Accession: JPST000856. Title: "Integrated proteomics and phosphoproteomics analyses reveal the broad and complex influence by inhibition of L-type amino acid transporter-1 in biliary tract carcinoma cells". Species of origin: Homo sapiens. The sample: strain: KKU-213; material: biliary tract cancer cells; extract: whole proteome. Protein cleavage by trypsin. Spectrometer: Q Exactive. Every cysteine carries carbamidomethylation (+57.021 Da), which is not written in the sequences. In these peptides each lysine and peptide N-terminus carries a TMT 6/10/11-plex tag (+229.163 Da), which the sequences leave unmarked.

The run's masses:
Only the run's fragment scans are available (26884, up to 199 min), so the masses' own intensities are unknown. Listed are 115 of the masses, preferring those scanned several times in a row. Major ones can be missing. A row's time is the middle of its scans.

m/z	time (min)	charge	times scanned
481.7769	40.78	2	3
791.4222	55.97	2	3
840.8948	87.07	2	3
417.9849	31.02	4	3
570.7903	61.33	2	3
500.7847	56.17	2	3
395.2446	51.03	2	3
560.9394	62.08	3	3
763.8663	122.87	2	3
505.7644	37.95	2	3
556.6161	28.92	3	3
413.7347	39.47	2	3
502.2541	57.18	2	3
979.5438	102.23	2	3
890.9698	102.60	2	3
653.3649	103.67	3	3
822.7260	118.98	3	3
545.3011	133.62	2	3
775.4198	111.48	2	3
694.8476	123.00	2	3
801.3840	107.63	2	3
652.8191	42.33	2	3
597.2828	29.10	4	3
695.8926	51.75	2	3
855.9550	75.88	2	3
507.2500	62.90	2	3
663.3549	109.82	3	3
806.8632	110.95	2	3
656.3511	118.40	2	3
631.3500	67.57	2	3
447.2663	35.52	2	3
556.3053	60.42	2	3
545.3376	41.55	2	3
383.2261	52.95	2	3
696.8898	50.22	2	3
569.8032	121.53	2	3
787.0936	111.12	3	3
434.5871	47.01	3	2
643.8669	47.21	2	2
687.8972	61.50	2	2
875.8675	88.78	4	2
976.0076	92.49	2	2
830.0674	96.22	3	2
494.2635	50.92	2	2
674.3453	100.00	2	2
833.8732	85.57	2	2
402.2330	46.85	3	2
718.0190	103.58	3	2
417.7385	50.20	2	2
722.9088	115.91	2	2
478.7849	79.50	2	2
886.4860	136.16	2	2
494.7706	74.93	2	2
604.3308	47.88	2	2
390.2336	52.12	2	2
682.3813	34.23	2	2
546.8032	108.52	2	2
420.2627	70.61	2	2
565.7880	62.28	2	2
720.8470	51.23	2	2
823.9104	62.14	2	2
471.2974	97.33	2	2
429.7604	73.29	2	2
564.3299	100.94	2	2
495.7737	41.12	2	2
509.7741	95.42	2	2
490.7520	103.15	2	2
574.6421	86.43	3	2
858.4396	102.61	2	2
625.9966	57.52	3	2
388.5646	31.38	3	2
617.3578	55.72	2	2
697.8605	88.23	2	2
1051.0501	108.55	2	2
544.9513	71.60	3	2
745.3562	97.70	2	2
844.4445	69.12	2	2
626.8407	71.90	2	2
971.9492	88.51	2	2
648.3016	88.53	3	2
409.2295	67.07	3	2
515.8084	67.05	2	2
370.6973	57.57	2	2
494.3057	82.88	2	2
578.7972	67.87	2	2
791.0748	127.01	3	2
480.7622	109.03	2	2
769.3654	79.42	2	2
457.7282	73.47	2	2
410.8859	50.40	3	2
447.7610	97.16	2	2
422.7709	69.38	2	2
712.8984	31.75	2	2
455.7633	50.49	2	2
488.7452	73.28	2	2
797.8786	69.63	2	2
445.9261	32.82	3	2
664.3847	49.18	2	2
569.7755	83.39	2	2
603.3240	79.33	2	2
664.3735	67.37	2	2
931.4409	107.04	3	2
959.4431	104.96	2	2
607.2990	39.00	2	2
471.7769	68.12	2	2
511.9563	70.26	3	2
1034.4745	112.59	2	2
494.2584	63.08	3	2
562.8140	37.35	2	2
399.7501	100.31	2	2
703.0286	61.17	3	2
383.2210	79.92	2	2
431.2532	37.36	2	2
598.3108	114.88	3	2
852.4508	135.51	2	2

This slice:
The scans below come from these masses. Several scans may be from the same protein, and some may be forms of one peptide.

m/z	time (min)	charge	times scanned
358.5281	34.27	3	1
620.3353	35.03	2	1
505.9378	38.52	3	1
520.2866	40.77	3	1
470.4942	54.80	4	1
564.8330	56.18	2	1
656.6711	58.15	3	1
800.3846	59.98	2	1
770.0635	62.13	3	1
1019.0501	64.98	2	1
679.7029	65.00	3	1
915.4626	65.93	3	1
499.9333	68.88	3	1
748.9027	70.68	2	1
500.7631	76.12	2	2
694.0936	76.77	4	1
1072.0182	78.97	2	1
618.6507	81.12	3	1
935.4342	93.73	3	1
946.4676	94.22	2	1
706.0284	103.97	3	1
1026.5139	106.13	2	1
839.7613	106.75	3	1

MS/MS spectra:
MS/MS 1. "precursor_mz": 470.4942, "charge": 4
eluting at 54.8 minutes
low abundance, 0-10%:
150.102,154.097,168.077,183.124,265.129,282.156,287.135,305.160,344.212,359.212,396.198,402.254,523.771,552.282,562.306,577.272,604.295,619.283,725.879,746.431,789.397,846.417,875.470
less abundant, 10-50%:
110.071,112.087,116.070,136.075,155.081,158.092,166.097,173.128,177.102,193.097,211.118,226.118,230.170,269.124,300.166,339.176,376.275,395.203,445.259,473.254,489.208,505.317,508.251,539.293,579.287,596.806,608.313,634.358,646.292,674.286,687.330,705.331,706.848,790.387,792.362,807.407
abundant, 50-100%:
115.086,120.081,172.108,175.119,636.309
Fragment assignments: no assignments
First choice: no reliable match

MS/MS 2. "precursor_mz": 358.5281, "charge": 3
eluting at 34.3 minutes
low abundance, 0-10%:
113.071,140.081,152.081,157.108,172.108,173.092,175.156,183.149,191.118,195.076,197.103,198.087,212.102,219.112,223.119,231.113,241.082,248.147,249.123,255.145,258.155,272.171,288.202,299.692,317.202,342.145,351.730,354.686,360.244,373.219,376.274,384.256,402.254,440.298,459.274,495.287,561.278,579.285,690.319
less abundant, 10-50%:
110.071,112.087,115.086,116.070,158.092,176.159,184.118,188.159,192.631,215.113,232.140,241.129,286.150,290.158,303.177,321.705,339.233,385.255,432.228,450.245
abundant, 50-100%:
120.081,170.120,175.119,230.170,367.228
Fragment assignments:
175.119	y1
232.140	y2
303.177	y3
450.245	y4
579.285	y5
367.228	b1
184.118	b1^2
495.287	b2
248.147	b2^2
157.108	y1-H2O
158.092	y1-NH3
215.113	y2-NH3
286.150	y3-NH3
561.278	y5-H2O
690.319	y6-NH3
339.233	a1
191.118	internal FA-CO
219.112	internal FA
110.071	immonium H
112.087	immonium R-NH3
120.081	immonium F
230.170	cleaved tag
First choice: HQEFAGR
Probability correct: 99%

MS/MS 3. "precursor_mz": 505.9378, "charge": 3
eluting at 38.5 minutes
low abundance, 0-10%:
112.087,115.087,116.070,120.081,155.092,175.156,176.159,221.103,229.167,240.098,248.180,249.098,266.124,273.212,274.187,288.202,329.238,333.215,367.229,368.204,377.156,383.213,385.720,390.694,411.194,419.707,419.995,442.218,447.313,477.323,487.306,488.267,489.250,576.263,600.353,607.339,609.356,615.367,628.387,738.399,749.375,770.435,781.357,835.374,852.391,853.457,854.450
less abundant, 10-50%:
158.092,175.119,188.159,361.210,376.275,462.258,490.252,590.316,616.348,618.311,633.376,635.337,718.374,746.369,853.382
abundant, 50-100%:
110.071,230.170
Fragment assignments:
376.275	y1
633.376	y3
770.435	y4
385.720	y4^2
361.210	b1
490.252	b2
618.311	b3
746.369	b4
442.218	b5^2
487.306	y2-H2O
615.367	y3-H2O
616.348	y3-NH3
333.215	a1
462.258	a2
590.316	a3
718.374	a4
266.124	internal QH
110.071	immonium H
230.170	cleaved tag
First choice: MEQQHQEK
Probability correct: 99%

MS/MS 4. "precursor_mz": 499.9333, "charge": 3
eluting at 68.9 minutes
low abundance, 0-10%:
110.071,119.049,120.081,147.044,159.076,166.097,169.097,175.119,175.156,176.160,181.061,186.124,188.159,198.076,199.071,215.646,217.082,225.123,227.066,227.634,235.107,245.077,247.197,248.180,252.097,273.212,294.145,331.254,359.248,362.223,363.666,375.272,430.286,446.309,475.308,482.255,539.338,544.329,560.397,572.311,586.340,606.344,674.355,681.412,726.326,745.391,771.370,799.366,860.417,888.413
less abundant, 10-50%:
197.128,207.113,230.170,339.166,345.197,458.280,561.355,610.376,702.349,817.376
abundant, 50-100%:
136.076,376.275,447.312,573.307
Fragment assignments:
376.275	y1
447.312	y2
610.376	y3
681.412	y4
345.197	b1
458.280	b2
573.307	b3
702.349	b4
817.376	b5
888.413	b6
359.248	y1-NH3
215.646	y2-NH3^2
799.366	b5-H2O
430.286	a2
674.355	a4
860.417	a6
207.113	internal AY-CO
217.082	internal DE-CO
227.066	internal DE-H2O
235.107	internal AY
245.077	internal DE
136.076	immonium Y
230.170	cleaved tag
First choice: DIDEN(deam)AYAK
Probability correct: 99%

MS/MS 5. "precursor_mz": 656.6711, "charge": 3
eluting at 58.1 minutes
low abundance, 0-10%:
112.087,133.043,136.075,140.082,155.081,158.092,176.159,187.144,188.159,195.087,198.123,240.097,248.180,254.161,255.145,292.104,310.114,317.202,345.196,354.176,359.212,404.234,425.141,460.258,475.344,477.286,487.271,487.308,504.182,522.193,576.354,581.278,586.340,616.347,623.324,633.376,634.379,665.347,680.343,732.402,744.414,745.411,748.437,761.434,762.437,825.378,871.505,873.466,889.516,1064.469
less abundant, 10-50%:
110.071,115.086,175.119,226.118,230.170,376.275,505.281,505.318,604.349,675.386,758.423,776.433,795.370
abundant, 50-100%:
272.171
Fragment assignments:
175.119	y1
272.171	y2
581.278	y5
317.202	b1
404.234	b2
505.281	b3
604.349	b4
675.386	b5
776.433	b6
889.516	b7
158.092	y1-NH3
254.161	y2-H2O
255.145	y2-NH3
487.271	b3-H2O
586.340	b4-H2O
758.423	b6-H2O
871.505	b7-H2O
477.286	a3
576.354	a4
748.437	a6
195.087	internal HG
310.114	internal DHG
425.141	internal DHGD
522.193	internal PDHGD
110.071	immonium H
112.087	immonium R-NH3
230.170	cleaved tag
First choice: SSTVATLQGTPDHGDPR
Probability correct: 99%

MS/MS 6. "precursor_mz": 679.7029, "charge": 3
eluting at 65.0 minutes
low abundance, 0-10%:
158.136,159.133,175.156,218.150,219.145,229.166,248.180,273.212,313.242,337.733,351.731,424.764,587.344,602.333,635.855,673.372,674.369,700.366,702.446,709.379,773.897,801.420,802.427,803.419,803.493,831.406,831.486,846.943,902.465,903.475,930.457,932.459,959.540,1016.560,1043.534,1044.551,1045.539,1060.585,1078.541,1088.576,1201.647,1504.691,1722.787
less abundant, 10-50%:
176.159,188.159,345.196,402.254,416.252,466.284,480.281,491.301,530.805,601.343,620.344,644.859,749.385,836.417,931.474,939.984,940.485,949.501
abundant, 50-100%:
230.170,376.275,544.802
Fragment assignments:
376.275	y1
491.301	y2
620.344	y3
749.385	y4
836.417	y5
949.501	y6
1078.541	y7
345.196	b1
351.731	b2^2
416.252	b3^2
480.281	b4^2
544.802	b5^2
601.343	b6^2
644.859	b7^2
709.379	b8^2
773.897	b9^2
602.333	y3-H2O
635.855	b7-H2O^2
803.493	a3
230.170	cleaved tag
First choice: DKEQELSEEDK
Probability correct: 99%

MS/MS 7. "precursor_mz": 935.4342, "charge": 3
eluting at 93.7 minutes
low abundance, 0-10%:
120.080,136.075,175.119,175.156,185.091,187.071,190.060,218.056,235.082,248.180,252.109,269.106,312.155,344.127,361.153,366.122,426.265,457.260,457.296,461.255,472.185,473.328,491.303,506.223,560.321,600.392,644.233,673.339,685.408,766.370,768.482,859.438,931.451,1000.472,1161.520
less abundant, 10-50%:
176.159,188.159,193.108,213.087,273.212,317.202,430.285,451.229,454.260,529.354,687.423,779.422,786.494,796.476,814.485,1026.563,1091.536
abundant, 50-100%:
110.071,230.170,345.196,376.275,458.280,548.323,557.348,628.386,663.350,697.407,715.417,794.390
Fragment assignments:
376.275	y1
491.303	y2
548.323	y3
663.350	y4
794.390	y5
931.451	y6
345.196	b1
458.280	b2
557.348	b3
628.386	b4
715.417	b5
814.485	b6
1026.563	b8
697.407	b5-H2O
796.476	b6-H2O
317.202	a1
430.285	a2
529.354	a3
600.392	a4
687.423	a5
786.494	a6
185.091	internal PD-CO
187.071	internal GE
213.087	internal PD
252.109	internal NH
269.106	internal HM
312.155	internal VPD
344.127	internal PDM
472.185	internal PDMQ
644.233	internal PDMQGD
110.071	immonium H
230.170	cleaved tag
First choice: DLVASVPDMQGDGEDNHMDGDK picked at isotope +1
Probability correct: 75%
Runners-up: DLVASVPDMQGDGEDN(deam)HMDGDK (10%)
A deamidated peptide is hard to tell from a heavier isotope of the unmodified one.

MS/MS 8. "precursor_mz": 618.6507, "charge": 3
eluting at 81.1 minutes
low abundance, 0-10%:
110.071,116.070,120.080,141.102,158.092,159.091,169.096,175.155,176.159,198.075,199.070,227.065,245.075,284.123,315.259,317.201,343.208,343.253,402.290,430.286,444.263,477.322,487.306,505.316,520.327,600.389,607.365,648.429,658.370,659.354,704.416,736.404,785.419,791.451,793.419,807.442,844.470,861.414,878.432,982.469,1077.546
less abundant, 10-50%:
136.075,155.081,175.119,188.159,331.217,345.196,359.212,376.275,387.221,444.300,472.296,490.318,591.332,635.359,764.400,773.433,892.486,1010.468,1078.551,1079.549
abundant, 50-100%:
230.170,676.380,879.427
Fragment assignments:
376.275	y1
490.318	y2
676.380	y4
773.433	y5
387.221	y5^2
844.470	y6
359.212	b1
472.296	b2
635.359	b3
764.400	b4
879.427	b5
1010.468	b6
658.370	y4-H2O
659.354	y4-NH3
861.414	b5-H2O
331.217	a1
444.300	a2
607.365	a3
736.404	a4
982.469	a6
141.102	internal AP-CO
155.081	internal PG
169.096	internal AP
227.065	internal EN(deam)-H2O
245.075	internal EN(deam)
284.123	internal PGE
136.075	immonium Y
230.170	cleaved tag
First choice: EIYEN(deam)MAPGENK
Probability correct: 99%

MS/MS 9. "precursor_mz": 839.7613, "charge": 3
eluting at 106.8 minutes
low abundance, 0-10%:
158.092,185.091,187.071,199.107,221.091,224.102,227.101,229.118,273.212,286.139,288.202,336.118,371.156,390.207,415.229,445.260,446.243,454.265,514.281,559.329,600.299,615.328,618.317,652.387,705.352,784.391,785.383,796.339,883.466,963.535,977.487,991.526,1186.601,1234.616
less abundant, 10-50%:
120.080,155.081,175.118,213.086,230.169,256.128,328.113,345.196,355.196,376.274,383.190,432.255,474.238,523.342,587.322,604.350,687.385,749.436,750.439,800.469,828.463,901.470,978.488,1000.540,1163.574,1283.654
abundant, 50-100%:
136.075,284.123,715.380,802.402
Fragment assignments:
175.118	y1
288.202	y2
432.255	y4
618.317	y6
705.352	y7
802.402	y8
901.470	y9
1000.540	y10
1186.601	y12
1283.654	y13
345.196	b1
474.238	b2
587.322	b3
715.380	b4
828.463	b5
991.526	b6
1163.574	b8
1234.616	b9
158.092	y1-NH3
415.229	y4-NH3
784.391	y8-H2O
785.383	y8-NH3
883.466	y9-H2O
446.243	a2
559.329	a3
687.385	a4
800.469	a5
963.535	a6
155.081	internal PG
185.091	internal PS
187.071	internal DA
221.091	internal YG
229.118	internal EV
284.123	internal DAP
286.139	internal GEV
336.118	internal YGD
371.156	internal PSGE
383.190	internal PGEV
136.075	immonium Y
230.169	cleaved tag
First choice: DELQLYGDAPGEVVPSGESGLR
Probability correct: 99%

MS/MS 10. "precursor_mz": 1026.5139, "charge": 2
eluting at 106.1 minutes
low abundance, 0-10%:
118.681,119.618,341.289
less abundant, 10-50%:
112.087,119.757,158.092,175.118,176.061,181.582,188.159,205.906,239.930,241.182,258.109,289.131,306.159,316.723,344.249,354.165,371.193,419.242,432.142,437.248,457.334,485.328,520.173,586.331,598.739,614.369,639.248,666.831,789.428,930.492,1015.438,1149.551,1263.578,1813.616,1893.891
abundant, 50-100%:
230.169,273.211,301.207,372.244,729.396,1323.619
Fragment assignments:
175.118	y1
306.159	y2
419.242	y3
789.428	y6
1149.551	y10
1323.619	y12
301.207	b1
372.244	b2
485.328	b3
614.369	b4
729.396	b5
1263.578	b11
158.092	y1-NH3
289.131	y2-NH3
273.211	a1
344.249	a2
457.334	a3
258.109	internal QE
371.193	internal ELQ
112.087	immonium R-NH3
230.169	cleaved tag
First choice: AALEDSSGSSELQEIMR
Probability correct: 99%

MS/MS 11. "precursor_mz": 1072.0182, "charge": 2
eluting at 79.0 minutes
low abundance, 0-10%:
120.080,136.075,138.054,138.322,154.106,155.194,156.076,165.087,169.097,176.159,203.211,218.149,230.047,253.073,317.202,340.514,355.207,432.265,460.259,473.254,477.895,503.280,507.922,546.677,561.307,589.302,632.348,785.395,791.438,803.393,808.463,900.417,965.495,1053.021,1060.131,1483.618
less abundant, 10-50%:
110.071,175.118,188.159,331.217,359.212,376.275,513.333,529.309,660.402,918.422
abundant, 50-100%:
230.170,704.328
Fragment assignments:
376.275	y1
513.333	y2
660.402	y3
359.212	b1
460.259	b2
589.302	b3
704.328	b4
803.393	b5
918.422	b6
1483.618	b11
900.417	b6-H2O
331.217	a1
432.265	a2
561.307	a3
110.071	immonium H
120.080	immonium F
136.075	immonium Y
230.170	cleaved tag
First choice: ETEDVDYGETDFHK
Probability correct: 99%

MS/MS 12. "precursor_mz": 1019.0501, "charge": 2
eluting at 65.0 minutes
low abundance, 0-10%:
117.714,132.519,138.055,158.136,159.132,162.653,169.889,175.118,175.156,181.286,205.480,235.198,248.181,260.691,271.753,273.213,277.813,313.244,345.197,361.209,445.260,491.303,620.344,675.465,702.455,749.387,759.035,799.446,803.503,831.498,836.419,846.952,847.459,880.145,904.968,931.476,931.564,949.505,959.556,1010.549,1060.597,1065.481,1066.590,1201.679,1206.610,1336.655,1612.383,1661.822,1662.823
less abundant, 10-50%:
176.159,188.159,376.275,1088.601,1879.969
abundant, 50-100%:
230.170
Same neutral mass as scan 6, in a different charge state and at about the same time. Shared peaks include that scan's b1, y1, y2, y3, y4, y5 and y6.
Fragment assignments:
376.275	y1
491.303	y2
620.344	y3
749.387	y4
836.419	y5
949.505	y6
1206.610	y8
846.952	y10^2
345.197	b1
702.455	b2
831.498	b3
959.556	b4
1088.601	b5
1201.679	b6
1661.822	b10
803.503	a3
931.564	a4
1060.597	a5
1010.549	precursor-NH3^2
230.170	cleaved tag
847.459	y10^2+i
First choice: DKEQELSEEDK
Probability correct: 99%

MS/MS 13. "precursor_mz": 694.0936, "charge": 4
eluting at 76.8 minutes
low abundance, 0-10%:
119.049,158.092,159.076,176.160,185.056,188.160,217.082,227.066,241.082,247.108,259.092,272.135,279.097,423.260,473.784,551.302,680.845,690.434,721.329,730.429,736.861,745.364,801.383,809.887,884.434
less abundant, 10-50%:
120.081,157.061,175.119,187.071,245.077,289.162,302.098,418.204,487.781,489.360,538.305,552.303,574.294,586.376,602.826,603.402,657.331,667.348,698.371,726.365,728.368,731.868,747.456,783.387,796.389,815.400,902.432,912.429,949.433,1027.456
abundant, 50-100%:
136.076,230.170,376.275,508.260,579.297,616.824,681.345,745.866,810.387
Fragment assignments:
376.275	y1
489.360	y2
603.402	y3
690.434	y4
747.456	y5
423.260	b3^2
487.781	b4^2
552.303	b5^2
616.824	b6^2
681.345	b7^2
745.866	b8^2
810.387	b9^2
949.433	b11^2
586.376	y3-NH3
730.429	y5-NH3
736.861	b8-H2O^2
801.383	b9-H2O^2
159.076	internal EG-CO
187.071	internal EG
217.082	internal DE-CO
227.066	internal DE-H2O
241.082	internal EE-H2O
245.077	internal DE
259.092	internal EE
279.097	internal YD
302.098	internal DEG
136.076	immonium Y
230.170	cleaved tag
First choice: KEEEEEEEEYDEGSNLK
Probability correct: 99%

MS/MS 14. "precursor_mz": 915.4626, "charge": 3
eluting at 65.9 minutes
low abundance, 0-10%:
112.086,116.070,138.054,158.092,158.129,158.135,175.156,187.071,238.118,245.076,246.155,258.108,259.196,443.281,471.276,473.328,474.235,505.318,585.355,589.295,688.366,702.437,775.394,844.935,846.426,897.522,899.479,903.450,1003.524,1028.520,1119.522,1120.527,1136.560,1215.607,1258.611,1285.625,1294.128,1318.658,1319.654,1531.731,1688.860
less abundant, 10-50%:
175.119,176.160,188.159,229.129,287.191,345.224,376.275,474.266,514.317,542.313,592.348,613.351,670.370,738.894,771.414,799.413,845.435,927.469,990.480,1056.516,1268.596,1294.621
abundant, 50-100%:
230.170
Fragment assignments:
175.119	y1
246.155	y2
345.224	y3
474.266	y4
589.295	y5
688.366	y6
775.394	y7
846.426	y8
903.450	y9
990.480	y10
1119.522	y11
738.894	y12^2
1688.860	y14
844.935	y14^2
287.191	b1
471.276	b3
542.313	b4
613.351	b5
670.370	b6
799.413	b7
927.469	b8
1056.516	b9
1268.596	b11
1285.625	b22^2
158.092	y1-NH3
229.129	y2-NH3
259.196	a1
443.281	a3
514.317	a4
585.355	a5
771.414	a7
899.479	a8
1028.520	a9
187.071	internal GE
245.076	internal DE
258.108	internal EQ
112.086	immonium R-NH3
230.170	cleaved tag
845.435	y14^2+i
1120.527	y11+i
First choice: GPSAAGEQEPDKESGASVDEVAR
Probability correct: 99%

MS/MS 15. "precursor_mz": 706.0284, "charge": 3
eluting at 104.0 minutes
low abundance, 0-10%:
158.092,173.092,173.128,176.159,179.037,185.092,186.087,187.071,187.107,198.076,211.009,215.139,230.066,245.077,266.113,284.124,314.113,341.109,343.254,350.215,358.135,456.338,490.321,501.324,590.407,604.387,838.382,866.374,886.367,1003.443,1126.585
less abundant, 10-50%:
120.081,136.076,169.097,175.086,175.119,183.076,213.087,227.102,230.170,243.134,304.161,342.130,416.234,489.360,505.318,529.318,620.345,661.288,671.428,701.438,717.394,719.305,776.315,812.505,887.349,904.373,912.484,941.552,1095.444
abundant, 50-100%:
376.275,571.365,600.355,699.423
Fragment assignments:
175.119	y1
304.161	y2
661.288	y5
776.315	y6
904.373	y7
1003.443	y8
416.234	b2
529.318	b3
600.355	b4
699.423	b5
812.505	b6
941.552	b7
158.092	y1-NH3
886.367	y7-H2O
887.349	y7-NH3
501.324	a3
671.428	a5
173.092	internal AT
215.139	internal EI-CO
243.134	internal EI
245.077	internal DE
358.135	internal QN(deam)N
230.170	cleaved tag
First choice: GEIAVLEATVQN(deam)NQDER
Probability correct: 95%

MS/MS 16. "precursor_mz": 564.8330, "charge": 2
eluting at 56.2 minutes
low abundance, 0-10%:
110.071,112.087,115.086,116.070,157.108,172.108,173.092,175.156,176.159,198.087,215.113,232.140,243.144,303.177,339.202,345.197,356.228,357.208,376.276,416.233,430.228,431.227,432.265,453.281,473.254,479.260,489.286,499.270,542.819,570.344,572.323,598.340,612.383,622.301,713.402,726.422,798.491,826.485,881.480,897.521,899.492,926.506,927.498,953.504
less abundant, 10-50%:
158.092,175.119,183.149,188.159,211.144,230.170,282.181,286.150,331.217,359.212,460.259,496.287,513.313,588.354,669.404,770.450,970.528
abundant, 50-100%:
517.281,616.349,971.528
Fragment assignments:
175.119	y1
232.140	y2
303.177	y3
513.313	y5
612.383	y6
669.404	y7
770.450	y8
359.212	b1
460.259	b2
517.281	b3
616.349	b4
713.402	b5
826.485	b6
897.521	b7
157.108	y1-H2O
158.092	y1-NH3
215.113	y2-NH3
286.150	y3-NH3
496.287	y5-NH3
499.270	b3-H2O
598.340	b4-H2O
331.217	a1
432.265	a2
489.286	a3
588.354	a4
798.491	a6
183.149	internal PI-CO
211.144	internal PI
282.181	internal PIA
339.202	internal PIAG
112.087	immonium R-NH3
230.170	cleaved tag
First choice: ETGVPIAGR
Probability correct: 99%

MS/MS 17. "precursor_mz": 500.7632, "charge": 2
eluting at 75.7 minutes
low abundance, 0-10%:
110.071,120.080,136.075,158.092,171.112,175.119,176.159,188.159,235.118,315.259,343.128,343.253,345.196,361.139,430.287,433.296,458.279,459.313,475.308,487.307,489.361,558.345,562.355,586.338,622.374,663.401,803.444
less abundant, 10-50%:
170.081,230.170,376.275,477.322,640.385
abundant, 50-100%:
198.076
Fragment assignments: no assignments
First choice: no peptide assigned

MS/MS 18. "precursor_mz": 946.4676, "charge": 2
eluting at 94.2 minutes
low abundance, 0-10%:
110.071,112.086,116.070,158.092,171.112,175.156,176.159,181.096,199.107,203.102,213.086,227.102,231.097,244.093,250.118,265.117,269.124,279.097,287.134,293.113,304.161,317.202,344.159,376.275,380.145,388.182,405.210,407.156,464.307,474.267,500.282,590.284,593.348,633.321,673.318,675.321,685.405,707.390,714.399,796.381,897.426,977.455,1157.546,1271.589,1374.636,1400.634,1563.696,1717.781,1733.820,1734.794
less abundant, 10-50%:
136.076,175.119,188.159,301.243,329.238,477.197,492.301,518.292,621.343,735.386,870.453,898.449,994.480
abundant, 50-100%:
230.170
Fragment assignments:
175.119	y1
304.161	y2
405.210	y3
518.292	y4
633.321	y5
796.381	y6
897.426	y7
994.480	y8
1157.546	y9
1271.589	y10
1400.634	y11
1563.696	y12
329.238	b1
492.301	b2
621.343	b3
735.386	b4
898.449	b5
1374.636	b9
158.092	y1-NH3
287.134	y2-NH3
388.182	y3-NH3
500.282	y4-H2O
977.455	y8-NH3
301.243	a1
464.307	a2
593.348	a3
707.390	a4
870.453	a5
171.112	internal PT-CO
181.096	internal PT-H2O
199.107	internal PT
203.102	internal TE-CO
213.086	internal TE-H2O
231.097	internal TE
244.093	internal EN
265.117	internal TY
279.097	internal YD
293.113	internal YE
380.145	internal TYD
407.156	internal YEN
477.197	internal PTYD
590.284	internal PTYDL
112.086	immonium R-NH3
136.076	immonium Y
230.170	cleaved tag
First choice: VYENYPTYDLTER
Probability correct: 99%

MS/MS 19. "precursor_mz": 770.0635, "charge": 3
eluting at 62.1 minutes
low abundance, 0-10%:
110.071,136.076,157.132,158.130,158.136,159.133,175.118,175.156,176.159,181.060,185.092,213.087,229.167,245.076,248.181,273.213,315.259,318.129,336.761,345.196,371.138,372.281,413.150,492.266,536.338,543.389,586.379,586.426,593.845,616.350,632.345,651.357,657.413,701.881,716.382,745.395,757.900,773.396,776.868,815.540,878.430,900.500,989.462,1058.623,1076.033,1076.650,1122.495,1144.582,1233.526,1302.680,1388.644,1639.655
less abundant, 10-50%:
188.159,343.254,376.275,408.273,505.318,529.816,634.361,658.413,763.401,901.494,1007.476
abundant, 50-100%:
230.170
Fragment assignments:
376.275	y1
505.318	y2
634.361	y3
763.401	y4
878.430	y5
1007.476	y6
1122.495	y7
343.254	b1
815.540	b3
408.273	b3^2
1058.623	b5
529.816	b5^2
593.845	b6^2
651.357	b7^2
773.396	b9^2
616.350	y3-H2O
745.395	y4-H2O
989.462	y6-H2O
1233.526	y8-NH3
315.259	a1
245.076	internal DE
716.382	internal KDQD
230.170	cleaved tag
First choice: LKDQDQDEDEEEK
Probability correct: 99%

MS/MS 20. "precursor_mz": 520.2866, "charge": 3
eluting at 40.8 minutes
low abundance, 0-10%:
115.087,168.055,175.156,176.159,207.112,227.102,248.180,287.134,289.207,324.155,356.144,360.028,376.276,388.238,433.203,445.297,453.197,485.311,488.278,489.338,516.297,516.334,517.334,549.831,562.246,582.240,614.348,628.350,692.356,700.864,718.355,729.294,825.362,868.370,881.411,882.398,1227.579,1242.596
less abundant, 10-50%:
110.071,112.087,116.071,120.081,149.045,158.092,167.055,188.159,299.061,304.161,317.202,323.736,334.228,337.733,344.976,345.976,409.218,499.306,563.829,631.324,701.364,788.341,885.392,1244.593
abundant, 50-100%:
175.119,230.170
Fragment assignments:
175.119	y1
304.161	y2
433.203	y3
562.246	y4
788.341	y6
885.392	y7
317.202	b1
337.733	b2^2
499.306	b5^2
563.829	b6^2
628.350	b7^2
158.092	y1-NH3
287.134	y2-NH3
868.370	y7-NH3
289.207	a1
324.155	internal PPE
356.144	internal PEE
453.197	internal PPEE
582.240	internal PPEEE
112.087	immonium R-NH3
230.170	cleaved tag
First choice: SKPPEEEER
Probability correct: 99%

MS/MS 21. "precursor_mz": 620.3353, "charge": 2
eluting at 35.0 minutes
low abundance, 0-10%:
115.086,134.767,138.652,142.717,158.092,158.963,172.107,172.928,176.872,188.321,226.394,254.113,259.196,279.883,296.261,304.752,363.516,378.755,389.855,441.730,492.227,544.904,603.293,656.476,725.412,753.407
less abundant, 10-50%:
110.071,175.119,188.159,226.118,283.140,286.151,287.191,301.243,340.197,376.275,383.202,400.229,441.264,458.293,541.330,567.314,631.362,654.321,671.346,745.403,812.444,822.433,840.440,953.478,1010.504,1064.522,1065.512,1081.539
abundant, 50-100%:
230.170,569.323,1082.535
Fragment assignments:
175.119	y1
400.229	y3
671.346	y6
953.478	y9
287.191	b1
441.264	b3
569.323	b4
753.407	b6
840.440	b7
158.092	y1-NH3
286.151	y2-NH3
383.202	y3-NH3
654.321	y6-NH3
822.433	b7-H2O
259.196	a1
541.330	a4
725.412	a6
812.444	a7
283.140	internal PGQ
230.170	cleaved tag
First choice: GPGQPSSPQR
Probability correct: 99%

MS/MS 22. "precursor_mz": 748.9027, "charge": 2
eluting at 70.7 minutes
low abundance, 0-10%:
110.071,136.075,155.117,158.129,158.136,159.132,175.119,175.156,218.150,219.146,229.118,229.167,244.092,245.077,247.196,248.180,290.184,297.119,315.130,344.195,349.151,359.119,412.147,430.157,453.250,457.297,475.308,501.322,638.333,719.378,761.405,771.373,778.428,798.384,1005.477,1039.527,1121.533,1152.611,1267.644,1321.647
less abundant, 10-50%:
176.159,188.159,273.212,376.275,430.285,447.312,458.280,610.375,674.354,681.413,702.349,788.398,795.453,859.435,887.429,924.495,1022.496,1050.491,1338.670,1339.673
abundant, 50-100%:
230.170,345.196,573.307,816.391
Compared with scan 4, this peptide measures about 0.99 Da lighter. The peaks in common include that scan's b1, b2, b3, b4, y1, y2, y3 and y4. Moved by the same mass: that scan's b5 to 816.391, b6 to 887.429.
Fragment assignments:
376.275	y1
447.312	y2
610.375	y3
681.413	y4
795.453	y5
924.495	y6
1039.527	y7
1152.611	y8
345.196	b1
458.280	b2
573.307	b3
702.349	b4
816.391	b5
887.429	b6
1050.491	b7
1121.533	b8
778.428	y5-NH3
1022.496	y7-NH3
798.384	b5-H2O
430.285	a2
674.354	a4
788.398	a5
859.435	a6
229.118	internal ID
244.092	internal EN
245.077	internal DE
297.119	internal ENA-H2O
315.130	internal ENA
349.151	internal NAY
359.119	internal DEN
430.157	internal DENA
136.075	immonium Y
230.170	cleaved tag
First choice: DIDENAYAK
Probability correct: 99%

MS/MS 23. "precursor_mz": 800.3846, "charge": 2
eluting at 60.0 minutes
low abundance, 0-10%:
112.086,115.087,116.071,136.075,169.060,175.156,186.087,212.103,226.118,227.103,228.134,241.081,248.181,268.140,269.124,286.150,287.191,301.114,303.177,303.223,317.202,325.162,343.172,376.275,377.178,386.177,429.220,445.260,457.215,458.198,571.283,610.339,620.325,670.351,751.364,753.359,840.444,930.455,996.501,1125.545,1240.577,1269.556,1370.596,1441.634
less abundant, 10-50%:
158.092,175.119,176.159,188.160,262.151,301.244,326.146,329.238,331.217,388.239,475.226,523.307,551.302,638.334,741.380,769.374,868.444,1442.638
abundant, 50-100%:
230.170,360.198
Fragment assignments:
175.119	y1
303.177	y2
360.198	y3
475.226	y4
1269.556	y11
331.217	b1
388.239	b2
551.302	b3
638.334	b4
769.374	b5
868.444	b6
996.501	b7
1125.545	b8
1240.577	b9
158.092	y1-NH3
286.150	y2-NH3
343.172	y3-NH3
457.215	y4-H2O
458.198	y4-NH3
620.325	b4-H2O
751.364	b5-H2O
303.223	a1
523.307	a3
610.339	a4
741.380	a5
840.444	a6
186.087	internal GQ
228.134	internal VQ
301.114	internal N(deam)GQ
112.086	immonium R-NH3
136.075	immonium Y
230.170	cleaved tag
First choice: TGYSMVQEN(deam)GQR
Probability correct: 99%

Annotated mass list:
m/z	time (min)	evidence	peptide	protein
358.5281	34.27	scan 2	HQEFAGR	INTS13
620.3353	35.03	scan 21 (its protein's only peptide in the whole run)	GPGQPSSPQR	CD2BP2 (rests on one peptide)
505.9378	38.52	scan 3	MEQQHQEK	KIF4A (or a close relative)
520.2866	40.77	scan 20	SKPPEEEER	INTS13
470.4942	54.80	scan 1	no label	-
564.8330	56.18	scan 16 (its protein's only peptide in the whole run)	ETGVPIAGR	MTHFD1 (rests on one peptide)
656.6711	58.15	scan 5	SSTVATLQGTPDHGDPR	MISP
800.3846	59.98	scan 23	TGYSMVQEN(deam)GQR	RBM47
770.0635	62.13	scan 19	LKDQDQDEDEEEK	GTF2F1
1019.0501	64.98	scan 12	DKEQELSEEDK	PSMD2
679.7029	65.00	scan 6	DKEQELSEEDK	PSMD2
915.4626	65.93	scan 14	GPSAAGEQEPDKESGASVDEVAR	METAP2
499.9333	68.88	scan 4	DIDEN(deam)AYAK	PSMD2
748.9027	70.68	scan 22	DIDENAYAK	PSMD2
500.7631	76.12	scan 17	no label	-
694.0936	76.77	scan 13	KEEEEEEEEYDEGSNLK	MLEC
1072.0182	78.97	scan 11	ETEDVDYGETDFHK	TMEM40
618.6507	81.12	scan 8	EIYEN(deam)MAPGENK	PSMD2
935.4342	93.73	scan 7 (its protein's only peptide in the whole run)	DLVASVPDMQGDGEDNHMDGDK picked at isotope +1 (uncertain)	DRAP1 (rests on one peptide)
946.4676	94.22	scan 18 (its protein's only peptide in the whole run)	VYENYPTYDLTER	DEK (rests on one peptide)
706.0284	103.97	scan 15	GEIAVLEATVQN(deam)NQDER	EEA1
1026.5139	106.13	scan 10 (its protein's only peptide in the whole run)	AALEDSSGSSELQEIMR	EPS8 (rests on one peptide)
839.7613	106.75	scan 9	DELQLYGDAPGEVVPSGESGLR	TMEM40

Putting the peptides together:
- Scans 2 and 20: 2 peptides of Integrator complex subunit 13 (INTS13, Q9NVM9). These scans cover residues 562-570 and 669-675 of its 706 residues.
- Scans 4, 6, 8, 12 and 22: 3 peptides of 26S proteasome non-ATPase regulatory subunit 2 (PSMD2, Q13200). These scans cover residues 40-50, 108-119 and 220-228 of its 908 residues.
- Scans 9 and 11: 2 peptides of Transmembrane protein 40 (TMEM40, Q8WWA1). These scans cover residues 19-32 and 112-133 of its 233 residues.